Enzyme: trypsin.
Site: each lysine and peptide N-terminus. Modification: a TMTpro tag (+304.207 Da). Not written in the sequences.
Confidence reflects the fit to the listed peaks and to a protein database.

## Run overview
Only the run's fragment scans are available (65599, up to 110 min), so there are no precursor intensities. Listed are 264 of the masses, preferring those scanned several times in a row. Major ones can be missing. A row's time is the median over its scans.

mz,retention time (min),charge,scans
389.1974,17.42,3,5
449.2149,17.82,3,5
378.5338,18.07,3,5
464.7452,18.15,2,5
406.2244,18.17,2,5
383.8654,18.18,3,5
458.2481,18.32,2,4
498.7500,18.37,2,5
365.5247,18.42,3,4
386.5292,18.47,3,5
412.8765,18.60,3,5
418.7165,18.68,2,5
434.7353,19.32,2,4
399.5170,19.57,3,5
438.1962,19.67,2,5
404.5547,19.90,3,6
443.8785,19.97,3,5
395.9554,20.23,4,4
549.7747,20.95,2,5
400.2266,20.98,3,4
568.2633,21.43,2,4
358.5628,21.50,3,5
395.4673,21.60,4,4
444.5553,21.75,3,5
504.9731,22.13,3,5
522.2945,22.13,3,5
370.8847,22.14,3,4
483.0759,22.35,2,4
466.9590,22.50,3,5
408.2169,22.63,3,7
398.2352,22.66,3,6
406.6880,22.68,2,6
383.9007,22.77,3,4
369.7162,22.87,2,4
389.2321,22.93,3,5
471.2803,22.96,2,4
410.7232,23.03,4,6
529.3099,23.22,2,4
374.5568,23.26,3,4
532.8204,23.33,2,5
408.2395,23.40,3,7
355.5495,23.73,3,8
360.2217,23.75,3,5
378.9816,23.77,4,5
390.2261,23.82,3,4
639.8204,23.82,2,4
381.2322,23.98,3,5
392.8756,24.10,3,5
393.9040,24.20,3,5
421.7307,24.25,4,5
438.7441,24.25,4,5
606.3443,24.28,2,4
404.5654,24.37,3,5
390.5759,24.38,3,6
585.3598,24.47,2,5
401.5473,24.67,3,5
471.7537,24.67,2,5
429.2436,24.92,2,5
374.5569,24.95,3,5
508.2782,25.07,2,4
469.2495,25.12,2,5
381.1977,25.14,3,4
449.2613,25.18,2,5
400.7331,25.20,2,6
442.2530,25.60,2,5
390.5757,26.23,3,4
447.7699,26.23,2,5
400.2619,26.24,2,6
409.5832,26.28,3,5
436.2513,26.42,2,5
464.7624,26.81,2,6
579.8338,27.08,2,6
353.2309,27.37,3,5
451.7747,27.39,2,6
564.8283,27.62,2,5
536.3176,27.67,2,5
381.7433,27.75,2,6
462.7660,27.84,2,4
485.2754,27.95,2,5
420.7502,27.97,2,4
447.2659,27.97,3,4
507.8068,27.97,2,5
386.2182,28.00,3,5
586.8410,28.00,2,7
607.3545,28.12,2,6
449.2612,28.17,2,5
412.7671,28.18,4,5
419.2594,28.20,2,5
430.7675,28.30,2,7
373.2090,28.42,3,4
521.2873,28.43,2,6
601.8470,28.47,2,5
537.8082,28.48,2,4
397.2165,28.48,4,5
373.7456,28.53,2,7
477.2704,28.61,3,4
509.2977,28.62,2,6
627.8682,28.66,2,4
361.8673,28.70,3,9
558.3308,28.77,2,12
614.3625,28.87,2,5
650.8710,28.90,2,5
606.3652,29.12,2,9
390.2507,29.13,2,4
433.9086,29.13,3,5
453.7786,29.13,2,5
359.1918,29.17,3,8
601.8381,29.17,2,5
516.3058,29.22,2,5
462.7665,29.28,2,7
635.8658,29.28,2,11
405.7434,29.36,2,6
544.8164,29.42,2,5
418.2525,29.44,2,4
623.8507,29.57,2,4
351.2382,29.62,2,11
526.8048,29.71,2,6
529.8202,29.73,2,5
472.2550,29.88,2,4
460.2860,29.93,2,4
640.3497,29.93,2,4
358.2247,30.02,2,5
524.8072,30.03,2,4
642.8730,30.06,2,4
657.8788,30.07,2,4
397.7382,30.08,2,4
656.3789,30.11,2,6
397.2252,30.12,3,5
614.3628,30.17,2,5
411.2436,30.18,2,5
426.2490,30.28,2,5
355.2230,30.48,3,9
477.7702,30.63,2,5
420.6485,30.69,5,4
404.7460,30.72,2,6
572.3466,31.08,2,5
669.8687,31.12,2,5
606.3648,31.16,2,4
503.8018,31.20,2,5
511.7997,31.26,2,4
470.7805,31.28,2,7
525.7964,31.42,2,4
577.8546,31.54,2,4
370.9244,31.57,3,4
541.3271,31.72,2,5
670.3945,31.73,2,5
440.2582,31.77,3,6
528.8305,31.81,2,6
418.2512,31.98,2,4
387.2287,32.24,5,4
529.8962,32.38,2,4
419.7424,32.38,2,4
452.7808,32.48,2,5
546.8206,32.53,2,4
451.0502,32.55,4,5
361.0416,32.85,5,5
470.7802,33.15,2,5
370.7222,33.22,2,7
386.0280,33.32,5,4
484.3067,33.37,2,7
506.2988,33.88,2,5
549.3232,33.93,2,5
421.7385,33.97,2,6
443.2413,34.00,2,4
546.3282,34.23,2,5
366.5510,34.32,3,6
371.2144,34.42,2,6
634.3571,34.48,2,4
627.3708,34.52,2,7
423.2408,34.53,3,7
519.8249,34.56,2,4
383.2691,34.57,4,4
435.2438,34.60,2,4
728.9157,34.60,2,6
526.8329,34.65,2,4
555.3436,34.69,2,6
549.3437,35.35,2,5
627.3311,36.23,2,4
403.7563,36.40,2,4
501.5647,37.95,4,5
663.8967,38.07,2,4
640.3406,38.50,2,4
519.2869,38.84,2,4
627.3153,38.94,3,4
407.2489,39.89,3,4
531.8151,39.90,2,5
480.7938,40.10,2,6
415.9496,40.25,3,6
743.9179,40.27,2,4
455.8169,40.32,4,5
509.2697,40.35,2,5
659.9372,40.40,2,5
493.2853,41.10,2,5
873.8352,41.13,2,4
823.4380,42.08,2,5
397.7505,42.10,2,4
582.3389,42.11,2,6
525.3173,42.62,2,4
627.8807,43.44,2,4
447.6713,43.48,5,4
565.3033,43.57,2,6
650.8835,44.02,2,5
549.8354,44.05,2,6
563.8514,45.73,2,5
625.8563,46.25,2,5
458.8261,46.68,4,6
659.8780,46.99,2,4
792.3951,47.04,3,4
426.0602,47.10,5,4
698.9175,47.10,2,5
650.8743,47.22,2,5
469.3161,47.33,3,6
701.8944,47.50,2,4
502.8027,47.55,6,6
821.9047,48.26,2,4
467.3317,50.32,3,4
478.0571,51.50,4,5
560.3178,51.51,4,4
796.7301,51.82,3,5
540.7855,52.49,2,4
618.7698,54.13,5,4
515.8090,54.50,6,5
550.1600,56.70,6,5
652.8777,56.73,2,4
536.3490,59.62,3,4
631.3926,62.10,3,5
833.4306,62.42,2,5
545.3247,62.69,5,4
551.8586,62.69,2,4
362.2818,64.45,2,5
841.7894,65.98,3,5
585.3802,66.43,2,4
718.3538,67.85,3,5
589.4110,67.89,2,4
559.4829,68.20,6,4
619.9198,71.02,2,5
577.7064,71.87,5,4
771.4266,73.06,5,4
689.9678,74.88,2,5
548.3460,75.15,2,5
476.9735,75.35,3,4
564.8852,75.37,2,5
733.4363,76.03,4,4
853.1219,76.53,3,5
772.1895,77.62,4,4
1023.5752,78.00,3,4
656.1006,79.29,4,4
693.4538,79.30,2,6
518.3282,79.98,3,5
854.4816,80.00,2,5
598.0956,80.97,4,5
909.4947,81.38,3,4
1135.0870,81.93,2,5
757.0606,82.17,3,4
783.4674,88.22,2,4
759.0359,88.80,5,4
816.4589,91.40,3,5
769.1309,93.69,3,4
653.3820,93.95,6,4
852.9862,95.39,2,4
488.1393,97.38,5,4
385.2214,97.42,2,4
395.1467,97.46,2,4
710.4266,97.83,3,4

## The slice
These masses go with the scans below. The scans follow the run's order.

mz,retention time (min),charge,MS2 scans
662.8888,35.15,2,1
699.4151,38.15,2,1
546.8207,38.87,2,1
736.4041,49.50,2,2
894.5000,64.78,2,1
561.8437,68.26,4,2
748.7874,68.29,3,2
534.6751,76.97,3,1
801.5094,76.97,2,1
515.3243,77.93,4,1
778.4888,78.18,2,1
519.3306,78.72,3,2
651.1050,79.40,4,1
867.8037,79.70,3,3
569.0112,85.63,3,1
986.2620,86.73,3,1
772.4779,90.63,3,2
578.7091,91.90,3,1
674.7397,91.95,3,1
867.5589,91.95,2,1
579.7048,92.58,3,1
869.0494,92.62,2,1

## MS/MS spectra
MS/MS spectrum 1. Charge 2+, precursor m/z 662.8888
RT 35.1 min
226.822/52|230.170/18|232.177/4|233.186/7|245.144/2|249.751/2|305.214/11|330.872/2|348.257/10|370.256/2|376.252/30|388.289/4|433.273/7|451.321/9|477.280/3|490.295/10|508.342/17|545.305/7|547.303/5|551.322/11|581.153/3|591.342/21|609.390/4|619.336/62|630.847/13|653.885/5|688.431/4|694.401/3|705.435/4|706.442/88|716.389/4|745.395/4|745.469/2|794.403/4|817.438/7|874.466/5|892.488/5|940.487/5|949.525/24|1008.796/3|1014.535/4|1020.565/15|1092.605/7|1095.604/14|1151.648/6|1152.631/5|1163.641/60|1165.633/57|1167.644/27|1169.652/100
Assignment: AGGEPTGK
Match probability: 0.99
Competing matches: none
Fragment annotation: 305.214 cleaved tag | 348.257 a1 | 376.252 b1 | 433.273 b2 | 451.321 y1 | 490.295 b3 | 508.342 y2 | 591.342 a4 | 609.390 y3 | 619.336 b4 | 653.885 parent-H2O 2+ | 688.431 y4-H2O | 706.442 y4 | 716.389 b5 | 817.438 b6 | 874.466 b7 | 949.525 y7

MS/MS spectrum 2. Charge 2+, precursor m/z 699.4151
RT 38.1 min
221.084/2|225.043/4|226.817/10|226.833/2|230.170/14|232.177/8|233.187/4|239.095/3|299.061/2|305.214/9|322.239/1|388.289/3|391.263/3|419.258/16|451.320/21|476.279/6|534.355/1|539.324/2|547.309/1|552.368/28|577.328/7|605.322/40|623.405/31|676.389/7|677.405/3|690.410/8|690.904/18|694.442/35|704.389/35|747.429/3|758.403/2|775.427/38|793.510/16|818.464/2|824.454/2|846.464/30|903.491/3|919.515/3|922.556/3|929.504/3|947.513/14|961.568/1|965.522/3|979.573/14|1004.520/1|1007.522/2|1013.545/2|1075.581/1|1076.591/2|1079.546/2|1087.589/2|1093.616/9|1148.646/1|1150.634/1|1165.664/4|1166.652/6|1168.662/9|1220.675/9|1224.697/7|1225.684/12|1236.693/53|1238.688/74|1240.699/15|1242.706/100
Assignment: NGEVAATK
Match probability: 0.99
Competing matches: none
Fragment annotation: 305.214 cleaved tag | 391.263 a1 | 419.258 b1 | 451.320 y1 | 476.279 b2 | 534.355 y2-H2O | 552.368 y2 | 577.328 a3 | 605.322 b3 | 623.405 y3 | 690.410 parent-H2O 2+ | 690.904 parent-NH3 2+ | 694.442 y4 | 704.389 b4 | 747.429 a5 | 758.403 b5-NH3 | 775.427 b5 | 793.510 y5 | 818.464 a6 | 846.464 b6 | 919.515 a7 | 922.556 y6 | 929.504 b7-H2O | 947.513 b7 | 961.568 y7-H2O | 979.573 y7

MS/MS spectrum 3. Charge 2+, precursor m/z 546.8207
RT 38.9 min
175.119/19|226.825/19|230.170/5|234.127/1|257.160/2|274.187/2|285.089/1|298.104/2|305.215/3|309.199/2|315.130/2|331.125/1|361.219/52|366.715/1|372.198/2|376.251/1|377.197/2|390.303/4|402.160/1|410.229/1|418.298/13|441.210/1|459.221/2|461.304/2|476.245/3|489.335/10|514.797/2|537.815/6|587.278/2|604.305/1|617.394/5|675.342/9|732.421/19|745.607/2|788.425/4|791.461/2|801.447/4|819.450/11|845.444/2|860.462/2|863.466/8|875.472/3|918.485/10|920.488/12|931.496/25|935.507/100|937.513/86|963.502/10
Assignment: LAQDSVR
Match probability: 0.99
Competing matches: none
Fragment annotation: 175.119 y1 | 257.160 y2-NH3 | 274.187 y2 | 305.215 cleaved tag | 315.130 internal AQD | 331.125 internal QDS | 361.219 y3 | 390.303 a1 | 402.160 internal AQDS | 418.298 b1 | 459.221 y4-NH3 | 476.245 y4 | 489.335 b2 | 537.815 parent-H2O 2+ | 587.278 y5-NH3 | 604.305 y5 | 617.394 b3 | 675.342 y6 | 732.421 b4 | 791.461 a5 | 801.447 b5-H2O | 819.450 b5

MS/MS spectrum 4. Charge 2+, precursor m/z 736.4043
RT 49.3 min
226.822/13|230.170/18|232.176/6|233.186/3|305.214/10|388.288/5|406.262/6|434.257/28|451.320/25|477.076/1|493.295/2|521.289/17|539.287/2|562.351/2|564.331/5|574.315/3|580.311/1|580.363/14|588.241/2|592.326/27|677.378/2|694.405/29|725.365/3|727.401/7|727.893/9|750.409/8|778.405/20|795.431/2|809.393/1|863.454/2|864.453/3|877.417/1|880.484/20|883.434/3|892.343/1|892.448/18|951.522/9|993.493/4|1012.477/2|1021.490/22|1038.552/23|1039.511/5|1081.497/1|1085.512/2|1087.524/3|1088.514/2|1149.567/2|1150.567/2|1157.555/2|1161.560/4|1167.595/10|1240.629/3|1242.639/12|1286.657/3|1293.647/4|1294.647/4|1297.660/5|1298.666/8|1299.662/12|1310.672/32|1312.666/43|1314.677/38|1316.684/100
Assignment: ESAWNEK
Match probability: 0.99
Competing matches: none
Fragment annotation: 305.214 cleaved tag | 406.262 a1 | 434.257 b1 | 451.320 y1 | 493.295 a2 | 521.289 b2 | 562.351 y2-H2O | 564.331 a3 | 574.315 b3-H2O | 580.363 y2 | 592.326 b3 | 677.378 y3-NH3 | 694.405 y3 | 727.401 parent-H2O 2+ | 727.893 parent-NH3 2+ | 750.409 a4 | 778.405 b4 | 863.454 y4-NH3 | 864.453 a5 | 880.484 y4 | 892.448 b5 | 951.522 y5 | 993.493 a6 | 1021.490 b6 | 1038.552 y6

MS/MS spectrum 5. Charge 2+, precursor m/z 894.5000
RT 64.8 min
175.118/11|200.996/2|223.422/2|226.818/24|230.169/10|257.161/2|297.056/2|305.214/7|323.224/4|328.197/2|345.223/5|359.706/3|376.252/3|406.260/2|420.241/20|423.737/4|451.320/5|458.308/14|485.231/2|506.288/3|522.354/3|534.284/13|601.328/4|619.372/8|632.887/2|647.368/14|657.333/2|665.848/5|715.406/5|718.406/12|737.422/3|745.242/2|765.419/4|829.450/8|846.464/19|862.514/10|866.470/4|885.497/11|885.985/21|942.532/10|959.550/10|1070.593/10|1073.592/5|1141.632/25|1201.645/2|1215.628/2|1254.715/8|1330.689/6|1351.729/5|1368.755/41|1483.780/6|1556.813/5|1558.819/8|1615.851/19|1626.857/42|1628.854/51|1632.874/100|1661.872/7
Assignment: DNIAQLNQEIAVR
Match probability: 0.99
Competing matches: none
Fragment annotation: 175.118 y1 | 257.161 y2-NH3 | 305.214 cleaved tag | 328.197 y3-NH3 | 345.223 y3 | 420.241 b1 | 458.308 y4 | 506.288 a2 | 534.284 b2 | 619.372 a3 | 647.368 b3 | 715.406 y6 | 718.406 b4 | 829.450 y7 | 846.464 b5 | 885.497 parent-H2O 2+ | 885.985 parent-NH3 2+ | 942.532 y8 | 959.550 b6 | 1070.593 y9 | 1073.592 b7 | 1141.632 y10 | 1201.645 b8 | 1254.715 y11 | 1330.689 b9 | 1351.729 y12-NH3 | 1368.755 y12

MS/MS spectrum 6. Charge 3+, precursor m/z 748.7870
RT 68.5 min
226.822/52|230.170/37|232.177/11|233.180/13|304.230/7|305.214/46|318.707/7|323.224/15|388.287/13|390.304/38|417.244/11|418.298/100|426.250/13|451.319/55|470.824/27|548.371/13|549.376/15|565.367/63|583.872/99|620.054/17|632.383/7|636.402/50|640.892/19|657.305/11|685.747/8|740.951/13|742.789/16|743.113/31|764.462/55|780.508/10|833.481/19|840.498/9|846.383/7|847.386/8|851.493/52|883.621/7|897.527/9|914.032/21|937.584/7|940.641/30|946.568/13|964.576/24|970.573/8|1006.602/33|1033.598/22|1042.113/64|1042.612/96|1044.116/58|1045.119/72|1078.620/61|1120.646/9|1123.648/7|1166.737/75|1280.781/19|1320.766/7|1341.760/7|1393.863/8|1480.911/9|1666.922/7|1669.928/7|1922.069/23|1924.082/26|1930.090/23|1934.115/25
Assignment: IFAQSLNPEGKK
Match probability: 0.99
Competing matches: none
Fragment annotation: 305.214 cleaved tag | 390.304 a1 | 418.298 b1 | 451.319 y1 | 470.824 y3 2+ | 565.367 b2 | 583.872 y5 2+ | 632.383 y6-NH3 2+ | 636.402 b3 | 640.892 y6 2+ | 740.951 y8 2+ | 742.789 parent-H2O 3+ | 743.113 parent-NH3 3+ | 764.462 b4 | 833.481 b5-H2O | 840.498 y10 2+ | 851.493 b5 | 883.621 y2 | 897.527 b11 2+ | 914.032 y11 2+ | 940.641 y3 | 946.568 b6-H2O | 964.576 b6 | 1078.620 b7 | 1166.737 y5 | 1280.781 y6 | 1393.863 y7

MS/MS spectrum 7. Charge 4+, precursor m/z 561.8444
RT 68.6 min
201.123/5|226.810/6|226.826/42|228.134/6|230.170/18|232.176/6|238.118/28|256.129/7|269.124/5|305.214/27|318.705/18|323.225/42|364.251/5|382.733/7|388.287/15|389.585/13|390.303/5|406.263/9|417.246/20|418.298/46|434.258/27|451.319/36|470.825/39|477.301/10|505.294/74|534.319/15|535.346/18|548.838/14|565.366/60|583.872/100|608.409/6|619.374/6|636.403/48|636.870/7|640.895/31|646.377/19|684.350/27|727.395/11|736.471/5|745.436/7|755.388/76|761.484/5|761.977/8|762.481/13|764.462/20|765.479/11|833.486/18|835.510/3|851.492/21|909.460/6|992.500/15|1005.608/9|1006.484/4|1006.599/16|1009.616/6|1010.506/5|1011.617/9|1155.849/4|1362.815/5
The same neutral mass as scan 6, in a different charge state and at about the same time. Recurring here: that scan's b2, b3, b4, b5, y1, y3 2+, y5 2+ and y6 2+.
Assignment: IFAQSLNPEGKK
Match probability: 0.99
Competing matches: none
Fragment annotation: 201.123 internal SL | 228.134 internal LN | 305.214 cleaved tag | 389.585 y5 3+ | 390.303 a1 | 418.298 b1 | 451.319 y1 | 470.825 y3 2+ | 535.346 y4 2+ | 565.366 b2 | 583.872 y5 2+ | 608.409 a3 | 619.374 internal EGK | 636.403 b3 | 640.895 y6 2+ | 736.471 a4 | 764.462 b4 | 833.486 b5-H2O | 851.492 b5

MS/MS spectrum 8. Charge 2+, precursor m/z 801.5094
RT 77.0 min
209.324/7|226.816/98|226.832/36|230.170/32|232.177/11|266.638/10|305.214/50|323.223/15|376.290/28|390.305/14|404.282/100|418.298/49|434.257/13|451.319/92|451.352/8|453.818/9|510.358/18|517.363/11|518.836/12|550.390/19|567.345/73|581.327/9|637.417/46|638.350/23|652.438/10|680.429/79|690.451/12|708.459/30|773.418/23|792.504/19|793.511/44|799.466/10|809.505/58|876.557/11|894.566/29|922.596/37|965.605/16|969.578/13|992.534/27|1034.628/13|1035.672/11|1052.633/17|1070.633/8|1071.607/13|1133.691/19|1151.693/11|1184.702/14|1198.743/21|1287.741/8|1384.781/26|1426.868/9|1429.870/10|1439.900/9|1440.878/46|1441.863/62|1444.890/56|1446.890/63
Assignment: VYIITASVK
Match probability: 0.99
Competing matches: none
Fragment annotation: 305.214 cleaved tag | 376.290 a1 | 404.282 b1 | 451.319 y1 | 550.390 y2 | 567.345 b2 | 637.417 y3 | 652.438 a3 | 680.429 b3 | 690.451 y4-H2O | 708.459 y4 | 792.504 parent-H2O 2+ | 793.511 b4 | 809.505 y5 | 876.557 b5-H2O | 894.566 b5 | 922.596 y6 | 965.605 b6 | 1034.628 b7-H2O | 1035.672 y7 | 1052.633 b7 | 1133.691 b8-H2O | 1151.693 b8 | 1198.743 y8

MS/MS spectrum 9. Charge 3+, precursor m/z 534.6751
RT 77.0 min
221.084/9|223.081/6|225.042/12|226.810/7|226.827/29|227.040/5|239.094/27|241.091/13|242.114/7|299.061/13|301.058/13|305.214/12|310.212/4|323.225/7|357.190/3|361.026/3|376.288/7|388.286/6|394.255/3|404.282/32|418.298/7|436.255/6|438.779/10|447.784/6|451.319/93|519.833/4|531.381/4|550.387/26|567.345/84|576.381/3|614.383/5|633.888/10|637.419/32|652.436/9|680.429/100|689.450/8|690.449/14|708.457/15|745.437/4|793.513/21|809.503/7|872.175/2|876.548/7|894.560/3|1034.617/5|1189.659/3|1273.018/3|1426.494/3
The same neutral mass as scan 8, at another charge and at about the same time. Recurring here: scan 8's b3, b4, b5, y1, y2, y3, y4 and y5.
Assignment: VYIITASVK
Match probability: 0.98
Competing matches: none
Fragment annotation: 305.214 cleaved tag | 376.288 a1 | 404.282 b1 | 451.319 y1 | 550.387 y2 | 567.345 b2 | 637.419 y3 | 652.436 a3 | 680.429 b3 | 690.449 y4-H2O | 708.457 y4 | 793.513 b4 | 809.503 y5 | 876.548 b5-H2O | 894.560 b5 | 1034.617 b7-H2O

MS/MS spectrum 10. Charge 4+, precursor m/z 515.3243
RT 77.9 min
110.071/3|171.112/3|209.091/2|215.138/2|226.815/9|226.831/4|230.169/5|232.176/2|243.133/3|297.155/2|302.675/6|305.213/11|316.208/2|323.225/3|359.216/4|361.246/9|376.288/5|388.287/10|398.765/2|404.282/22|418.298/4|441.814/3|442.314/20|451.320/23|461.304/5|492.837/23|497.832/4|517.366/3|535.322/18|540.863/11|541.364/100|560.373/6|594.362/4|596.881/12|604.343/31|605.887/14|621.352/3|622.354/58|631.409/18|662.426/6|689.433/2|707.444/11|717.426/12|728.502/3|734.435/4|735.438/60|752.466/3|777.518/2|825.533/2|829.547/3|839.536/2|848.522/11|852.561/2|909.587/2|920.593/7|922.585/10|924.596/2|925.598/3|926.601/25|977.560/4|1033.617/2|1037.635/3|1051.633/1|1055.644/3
Assignment: VMSLLEPTKK
Match probability: 0.99
Competing matches: none
Fragment annotation: 215.138 internal LE-CO | 243.133 internal LE | 305.213 cleaved tag | 361.246 y4 3+ | 376.288 a1 | 404.282 b1 | 442.314 y2 2+ | 451.320 y1 | 492.837 y3 2+ | 535.322 b2 | 541.364 y4 2+ | 594.362 a3 | 596.881 y5-H2O 2+ | 604.343 b3-H2O | 605.887 y5 2+ | 622.354 b3 | 631.409 internal PTK | 662.426 y6 2+ | 707.444 a4 | 717.426 b4-H2O | 735.438 b4 | 848.522 b5 | 977.560 b6

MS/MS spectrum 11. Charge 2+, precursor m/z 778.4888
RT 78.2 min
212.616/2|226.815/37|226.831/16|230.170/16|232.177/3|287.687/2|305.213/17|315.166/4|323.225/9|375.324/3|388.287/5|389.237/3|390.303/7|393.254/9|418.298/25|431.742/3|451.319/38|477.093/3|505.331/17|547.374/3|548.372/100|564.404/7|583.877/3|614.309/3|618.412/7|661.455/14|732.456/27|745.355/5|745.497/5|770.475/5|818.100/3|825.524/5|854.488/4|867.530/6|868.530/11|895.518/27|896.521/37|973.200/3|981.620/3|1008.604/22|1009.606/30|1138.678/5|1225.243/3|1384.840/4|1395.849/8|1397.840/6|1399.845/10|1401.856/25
Assignment: LSLNYLPK
Match probability: 0.99
Competing matches: none
Fragment annotation: 305.213 cleaved tag | 315.166 internal SLN | 390.303 a1 | 418.298 b1 | 451.319 y1 | 505.331 b2 | 548.372 y2 | 618.412 b3 | 661.455 y3 | 732.456 b4 | 867.530 a5 | 895.518 b5 | 1008.604 b6 | 1138.678 y7

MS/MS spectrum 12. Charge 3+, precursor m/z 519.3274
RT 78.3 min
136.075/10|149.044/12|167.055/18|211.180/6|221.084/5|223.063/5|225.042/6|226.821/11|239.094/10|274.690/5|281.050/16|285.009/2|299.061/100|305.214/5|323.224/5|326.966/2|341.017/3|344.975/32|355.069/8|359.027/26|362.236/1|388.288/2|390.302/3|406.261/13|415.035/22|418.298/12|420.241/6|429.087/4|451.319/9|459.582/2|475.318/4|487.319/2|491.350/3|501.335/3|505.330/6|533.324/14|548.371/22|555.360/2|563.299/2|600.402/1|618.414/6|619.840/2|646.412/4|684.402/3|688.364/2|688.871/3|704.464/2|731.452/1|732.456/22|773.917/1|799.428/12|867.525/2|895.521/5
Same neutral mass as scan 11, at another charge and at about the same time. Recurring here: that scan's b1, b2, b3, b4, b5, y1 and y2.
Assignment: LSLNYLPK
Match probability: 0.99
Competing matches: none
Fragment annotation: 136.075 immonium Y | 274.690 y2 2+ | 305.214 cleaved tag | 390.302 a1 | 418.298 b1 | 451.319 y1 | 487.319 b2-H2O | 505.330 b2 | 548.371 y2 | 600.402 b3-H2O | 618.414 b3 | 704.464 a4 | 732.456 b4 | 867.525 a5 | 895.521 b5

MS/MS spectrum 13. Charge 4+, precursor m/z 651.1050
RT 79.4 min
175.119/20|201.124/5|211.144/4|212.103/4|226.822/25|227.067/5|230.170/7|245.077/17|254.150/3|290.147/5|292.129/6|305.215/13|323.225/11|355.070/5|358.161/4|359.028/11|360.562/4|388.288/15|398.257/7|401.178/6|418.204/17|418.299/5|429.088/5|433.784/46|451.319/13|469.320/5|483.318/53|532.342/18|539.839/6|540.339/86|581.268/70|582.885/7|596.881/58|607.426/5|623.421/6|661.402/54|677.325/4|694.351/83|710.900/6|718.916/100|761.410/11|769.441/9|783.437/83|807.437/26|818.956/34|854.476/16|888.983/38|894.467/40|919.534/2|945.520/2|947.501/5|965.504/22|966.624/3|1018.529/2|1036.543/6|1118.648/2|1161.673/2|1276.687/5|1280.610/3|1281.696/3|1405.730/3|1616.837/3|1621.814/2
Assignment: EKVNLEDEAASIIYQDR
Match probability: 0.98
Competing matches: none
Fragment annotation: 175.119 y1 | 201.124 internal SI | 227.067 internal ED-H2O | 245.077 internal ED | 290.147 y2 | 292.129 internal YQ | 305.215 cleaved tag | 358.161 internal LED | 401.178 y3-NH3 | 418.204 y3 | 433.784 b2 2+ | 483.318 b3 2+ | 540.339 b4 2+ | 581.268 y4 | 596.881 b5 2+ | 661.402 b6 2+ | 677.325 y5-NH3 | 694.351 y5 | 718.916 b7 2+ | 783.437 b8 2+ | 807.437 y6 | 818.956 b9 2+ | 854.476 b10 2+ | 888.983 b11-H2O 2+ | 894.467 y7 | 945.520 b12-H2O 2+ | 947.501 y8-H2O | 965.504 y8 | 1018.529 y9-H2O | 1036.543 y9 | 1280.610 y11

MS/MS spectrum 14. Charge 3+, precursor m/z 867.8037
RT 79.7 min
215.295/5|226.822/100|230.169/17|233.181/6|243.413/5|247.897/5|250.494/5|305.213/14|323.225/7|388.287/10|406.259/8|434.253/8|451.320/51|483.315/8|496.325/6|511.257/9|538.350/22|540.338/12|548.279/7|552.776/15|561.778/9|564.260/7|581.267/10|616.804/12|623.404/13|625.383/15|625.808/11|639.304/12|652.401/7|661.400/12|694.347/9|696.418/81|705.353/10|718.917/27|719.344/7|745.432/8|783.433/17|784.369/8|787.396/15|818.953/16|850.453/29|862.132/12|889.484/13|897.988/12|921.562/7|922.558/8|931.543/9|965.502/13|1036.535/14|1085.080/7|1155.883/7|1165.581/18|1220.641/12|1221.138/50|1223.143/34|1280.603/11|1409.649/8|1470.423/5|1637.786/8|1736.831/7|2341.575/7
The same neutral mass as scan 13, in a different charge state and at about the same time. The peaks in common include scan 13's b7 2+, b8 2+, b9 2+, y4, y5, y8, y9 and y11.
Assignment: EKVNLEDEAASIIYQDR
Match probability: 0.99
Competing matches: none
Fragment annotation: 305.213 cleaved tag | 406.259 a1 | 434.253 b1 | 483.315 b3 2+ | 540.338 b4 2+ | 581.267 y4 | 652.401 b6-H2O 2+ | 661.400 b6 2+ | 694.347 y5 | 718.917 b7 2+ | 783.433 b8 2+ | 818.953 b9 2+ | 862.132 parent-NH3 3+ | 889.484 b11-NH3 2+ | 897.988 b11 2+ | 965.502 y8 | 1036.535 y9 | 1165.581 y10 | 1280.603 y11 | 1409.649 y12

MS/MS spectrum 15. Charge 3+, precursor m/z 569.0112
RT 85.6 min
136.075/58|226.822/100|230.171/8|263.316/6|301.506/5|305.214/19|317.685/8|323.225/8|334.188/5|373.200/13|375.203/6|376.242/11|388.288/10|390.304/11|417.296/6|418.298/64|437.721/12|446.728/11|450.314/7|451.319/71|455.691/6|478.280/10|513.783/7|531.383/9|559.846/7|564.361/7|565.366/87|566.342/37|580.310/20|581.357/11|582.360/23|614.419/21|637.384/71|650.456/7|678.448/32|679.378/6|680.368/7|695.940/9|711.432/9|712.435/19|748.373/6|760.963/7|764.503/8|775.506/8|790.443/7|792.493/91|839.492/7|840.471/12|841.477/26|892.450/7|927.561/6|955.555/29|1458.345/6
Assignment: IFINYIADK
Match probability: 0.99
Competing matches: none
Fragment annotation: 136.075 immonium Y | 305.214 cleaved tag | 375.203 internal FIN | 390.304 a1 | 418.298 b1 | 451.319 y1 | 565.366 b2 | 566.342 y2 | 637.384 y3 | 650.456 a3 | 678.448 b3 | 764.503 a4 | 792.493 b4 | 927.561 a5 | 955.555 b5

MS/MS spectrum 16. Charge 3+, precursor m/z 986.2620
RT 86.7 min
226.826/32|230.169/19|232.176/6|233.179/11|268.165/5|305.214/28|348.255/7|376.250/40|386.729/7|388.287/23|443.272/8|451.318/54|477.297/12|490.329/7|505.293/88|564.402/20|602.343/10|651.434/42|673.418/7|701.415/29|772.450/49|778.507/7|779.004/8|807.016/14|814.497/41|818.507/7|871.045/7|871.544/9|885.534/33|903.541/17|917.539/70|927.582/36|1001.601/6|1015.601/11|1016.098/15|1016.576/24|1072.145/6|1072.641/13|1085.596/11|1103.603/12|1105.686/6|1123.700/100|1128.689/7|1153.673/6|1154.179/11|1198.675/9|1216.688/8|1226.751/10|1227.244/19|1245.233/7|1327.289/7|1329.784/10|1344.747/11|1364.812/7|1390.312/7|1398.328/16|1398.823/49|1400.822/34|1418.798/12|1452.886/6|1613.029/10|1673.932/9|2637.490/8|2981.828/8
Assignment: AEPVALMSLQGKPVLYSLK
Match probability: 0.99
Competing matches: none
Fragment annotation: 268.165 internal PVA | 305.214 cleaved tag | 348.255 a1 | 376.250 b1 | 451.318 y1 | 477.297 a2 | 490.329 internal GK | 505.293 b2 | 564.402 y2 | 602.343 b3 | 651.434 y3 | 673.418 a4 | 701.415 b4 | 772.450 b5 | 778.507 y8 2+ | 779.004 y8 2+ isotope | 807.016 y9 2+ | 814.497 y4 | 871.045 y10 2+ | 871.544 y10 2+ isotope | 885.534 b6 | 917.539 b12 2+ | 927.582 y5 | 1015.601 b14 2+ | 1016.098 b14 2+ isotope | 1016.576 b7 | 1072.145 b15 2+ | 1072.641 b15 2+ isotope | 1085.596 b8-H2O | 1103.603 b8 | 1105.686 y7-H2O | 1123.700 y7 | 1128.689 y15 2+ | 1153.673 b16 2+ | 1154.179 b16 2+ isotope | 1198.675 b9-H2O | 1216.688 b9 | 1226.751 y17 2+ | 1227.244 y17 2+ isotope | 1344.747 b10 | 1613.029 y9

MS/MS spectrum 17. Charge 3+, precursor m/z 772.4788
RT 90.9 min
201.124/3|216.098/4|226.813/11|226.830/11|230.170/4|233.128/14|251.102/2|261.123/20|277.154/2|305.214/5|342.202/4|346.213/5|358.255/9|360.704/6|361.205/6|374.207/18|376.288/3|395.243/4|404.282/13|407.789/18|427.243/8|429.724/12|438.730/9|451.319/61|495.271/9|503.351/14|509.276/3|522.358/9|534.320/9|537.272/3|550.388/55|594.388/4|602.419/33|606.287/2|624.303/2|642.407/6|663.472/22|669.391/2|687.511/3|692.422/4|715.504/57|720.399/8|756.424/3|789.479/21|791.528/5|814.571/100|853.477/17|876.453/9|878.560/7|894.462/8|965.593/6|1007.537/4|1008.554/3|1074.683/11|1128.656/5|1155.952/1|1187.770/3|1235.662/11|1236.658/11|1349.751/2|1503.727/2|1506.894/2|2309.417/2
Assignment: VVVIVPYIYSSQLVK
Match probability: 0.99
Competing matches: none
Fragment annotation: 216.098 internal SQ | 233.128 internal PY-CO | 251.102 internal YS | 261.123 internal PY | 277.154 internal YI | 305.214 cleaved tag | 374.207 internal PYI | 376.288 a1 | 404.282 b1 | 451.319 y1 | 503.351 b2 | 537.272 internal PYIY | 550.388 y2 | 602.419 b3 | 624.303 internal PYIYS | 663.472 y3 | 687.511 a4 | 715.504 b4 | 791.528 y4 | 814.571 b5 | 878.560 y5 | 965.593 y6 | 1074.683 b7 | 1128.656 y7 | 1187.770 b8 | 1506.894 b11-H2O
Likely also present: TGAWSSLLDIIPSM[Oxidation]AK, charge 3, m/z 772.10; its peaks: 522.358 y2 | 534.320 b3 | 669.391 y3 | 720.399 b4 | 756.424 y4 | 853.477 y5 | 894.462 b6 | 1235.662 b9

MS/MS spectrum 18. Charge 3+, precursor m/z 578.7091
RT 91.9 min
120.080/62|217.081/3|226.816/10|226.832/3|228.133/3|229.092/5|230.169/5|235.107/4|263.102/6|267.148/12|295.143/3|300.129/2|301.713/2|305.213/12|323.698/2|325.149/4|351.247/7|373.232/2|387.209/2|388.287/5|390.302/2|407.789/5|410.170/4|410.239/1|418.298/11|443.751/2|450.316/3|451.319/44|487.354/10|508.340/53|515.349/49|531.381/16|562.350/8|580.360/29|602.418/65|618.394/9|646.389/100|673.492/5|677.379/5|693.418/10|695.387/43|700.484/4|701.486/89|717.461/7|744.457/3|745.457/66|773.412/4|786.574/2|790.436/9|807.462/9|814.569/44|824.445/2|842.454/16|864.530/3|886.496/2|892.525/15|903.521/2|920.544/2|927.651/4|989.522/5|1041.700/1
Assignment: LLAVLLNNAGK
Match probability: 0.99
Competing matches: none
Fragment annotation: 228.133 internal LN | 229.092 internal NN | 300.129 internal NNA | 305.213 cleaved tag | 390.302 a1 | 418.298 b1 | 451.319 y1 | 508.340 y2 | 531.381 b2 | 562.350 y3-NH3 | 602.418 b3 | 673.492 a4 | 693.418 y4 | 701.486 b4 | 786.574 a5 | 790.436 y5-NH3 | 807.462 y5 | 814.569 b5 | 903.521 y6-NH3 | 920.544 y6 | 927.651 b6 | 1041.700 b7

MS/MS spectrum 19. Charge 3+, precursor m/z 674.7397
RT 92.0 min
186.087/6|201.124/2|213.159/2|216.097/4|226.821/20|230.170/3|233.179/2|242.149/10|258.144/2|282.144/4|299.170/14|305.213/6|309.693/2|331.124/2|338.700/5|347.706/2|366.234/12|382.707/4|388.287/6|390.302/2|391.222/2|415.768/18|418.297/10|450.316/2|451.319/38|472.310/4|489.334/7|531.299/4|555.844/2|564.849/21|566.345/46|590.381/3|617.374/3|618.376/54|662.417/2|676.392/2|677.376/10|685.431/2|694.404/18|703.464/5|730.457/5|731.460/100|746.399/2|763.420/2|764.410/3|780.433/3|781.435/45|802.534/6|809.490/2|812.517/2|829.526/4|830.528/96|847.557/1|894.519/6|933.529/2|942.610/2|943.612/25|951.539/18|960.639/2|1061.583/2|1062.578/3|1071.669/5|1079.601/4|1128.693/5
Assignment: LAELVLQGLSQDK
Match probability: 0.99
Competing matches: none
Fragment annotation: 186.087 internal QG | 201.124 internal LS | 213.159 internal LV | 216.097 internal SQ | 242.149 internal LQ | 258.144 internal GLS | 299.170 internal LQG | 305.213 cleaved tag | 331.124 internal SQD | 338.700 y3-H2O 2+ | 347.706 y3 2+ | 382.707 y4-NH3 2+ | 390.302 a1 | 391.222 y4 2+ | 418.297 b1 | 451.319 y1 | 489.334 b2 | 531.299 y7-H2O 2+ | 566.345 y2 | 590.381 a3 | 618.376 b3 | 676.392 y3-H2O | 677.376 y3-NH3 | 694.404 y3 | 703.464 a4 | 731.460 b4 | 763.420 y4-H2O | 764.410 y4-NH3 | 781.435 y4 | 802.534 a5 | 812.517 b5-H2O | 830.528 b5 | 894.519 y5 | 933.529 y6-H2O | 943.612 b6 | 951.539 y6 | 1061.583 y7-H2O | 1062.578 y7-NH3 | 1071.669 b7 | 1079.601 y7 | 1128.693 b8

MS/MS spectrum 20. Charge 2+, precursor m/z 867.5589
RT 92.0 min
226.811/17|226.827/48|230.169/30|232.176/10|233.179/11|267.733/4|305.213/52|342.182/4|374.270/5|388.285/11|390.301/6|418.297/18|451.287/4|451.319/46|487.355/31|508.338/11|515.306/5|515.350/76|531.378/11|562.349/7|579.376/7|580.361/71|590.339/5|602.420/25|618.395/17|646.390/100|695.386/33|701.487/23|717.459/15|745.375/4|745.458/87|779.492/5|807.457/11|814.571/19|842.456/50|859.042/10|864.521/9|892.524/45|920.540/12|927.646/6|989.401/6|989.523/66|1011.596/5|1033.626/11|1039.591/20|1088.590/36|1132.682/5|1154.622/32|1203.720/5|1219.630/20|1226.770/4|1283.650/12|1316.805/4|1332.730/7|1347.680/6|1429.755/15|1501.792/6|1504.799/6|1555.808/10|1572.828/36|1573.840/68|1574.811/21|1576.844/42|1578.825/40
The same neutral mass as scan 18, in a different charge state and at about the same time. The peaks in common include scan 18's b3, b4, b5, b6, y1, y2, y5 and y6.
Assignment: LLAVLLNNAGK
Match probability: 0.99
Competing matches: none
Fragment annotation: 305.213 cleaved tag | 390.301 a1 | 418.297 b1 | 451.319 y1 | 508.338 y2 | 531.378 b2 | 562.349 y3-NH3 | 579.376 y3 | 602.420 b3 | 701.487 b4 | 807.457 y5 | 814.571 b5 | 859.042 parent-NH3 2+ | 920.540 y6 | 927.646 b6 | 1033.626 y7 | 1132.682 y8 | 1203.720 y9 | 1226.770 b9 | 1316.805 y10

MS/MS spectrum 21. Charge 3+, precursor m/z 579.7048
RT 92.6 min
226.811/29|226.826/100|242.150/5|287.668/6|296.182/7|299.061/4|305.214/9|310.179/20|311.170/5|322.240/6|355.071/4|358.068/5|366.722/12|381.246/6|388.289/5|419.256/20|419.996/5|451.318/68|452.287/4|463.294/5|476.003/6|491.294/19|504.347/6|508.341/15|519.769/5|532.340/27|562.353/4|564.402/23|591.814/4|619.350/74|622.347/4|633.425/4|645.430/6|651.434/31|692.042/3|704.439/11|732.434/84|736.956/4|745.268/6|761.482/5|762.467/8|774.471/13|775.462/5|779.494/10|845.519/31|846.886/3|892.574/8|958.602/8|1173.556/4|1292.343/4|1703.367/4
Assignment: WQLILQSLK
Match probability: 0.90
Competing matches: none
Fragment annotation: 242.150 internal QL | 305.214 cleaved tag | 381.246 y4-H2O 2+ | 451.318 y1 | 463.294 a1 | 491.294 b1 | 564.402 y2 | 619.350 b2 | 633.425 y3-H2O | 651.434 y3 | 704.439 a3 | 732.434 b3 | 761.482 y4-H2O | 762.467 y4-NH3 | 779.494 y4 | 845.519 b4 | 892.574 y5 | 958.602 b5

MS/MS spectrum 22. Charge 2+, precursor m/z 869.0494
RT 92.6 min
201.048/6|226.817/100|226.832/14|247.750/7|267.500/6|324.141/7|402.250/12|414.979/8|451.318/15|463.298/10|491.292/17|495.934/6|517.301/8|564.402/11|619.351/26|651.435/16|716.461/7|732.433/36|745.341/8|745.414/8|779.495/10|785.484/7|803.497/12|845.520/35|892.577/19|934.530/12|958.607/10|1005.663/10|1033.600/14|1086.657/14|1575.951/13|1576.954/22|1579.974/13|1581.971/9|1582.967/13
Same neutral mass as scan 21, at another charge and at about the same time. Shared peaks include scan 21's b3, b4, b5, y1, y2, y3, y4 and y5.
Assignment: WQLILQSLK
Match probability: 0.99
Competing matches: none
Fragment annotation: 451.318 y1 | 463.298 a1 | 491.292 b1 | 564.402 y2 | 619.351 b2 | 651.435 y3 | 732.433 b3 | 779.495 y4 | 845.520 b4 | 892.577 y5 | 958.607 b5 | 1005.663 y6 | 1086.657 b6

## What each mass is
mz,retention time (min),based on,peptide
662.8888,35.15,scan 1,AGGEPTGK
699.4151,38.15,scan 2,NGEVAATK
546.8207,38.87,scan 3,LAQDSVR
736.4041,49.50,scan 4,ESAWNEK
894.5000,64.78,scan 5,DNIAQLNQEIAVR
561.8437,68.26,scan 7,IFAQSLNPEGKK
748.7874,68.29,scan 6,IFAQSLNPEGKK
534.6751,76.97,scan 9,VYIITASVK
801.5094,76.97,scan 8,VYIITASVK
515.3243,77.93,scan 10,VMSLLEPTKK
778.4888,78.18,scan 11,LSLNYLPK
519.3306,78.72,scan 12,LSLNYLPK
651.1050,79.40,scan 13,EKVNLEDEAASIIYQDR
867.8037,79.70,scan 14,EKVNLEDEAASIIYQDR
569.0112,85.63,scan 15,IFINYIADK
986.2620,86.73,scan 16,AEPVALMSLQGKPVLYSLK
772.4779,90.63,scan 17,VVVIVPYIYSSQLVK
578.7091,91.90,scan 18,LLAVLLNNAGK
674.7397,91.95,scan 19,LAELVLQGLSQDK
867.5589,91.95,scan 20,LLAVLLNNAGK
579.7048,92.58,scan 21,WQLILQSLK
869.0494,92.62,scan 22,WQLILQSLK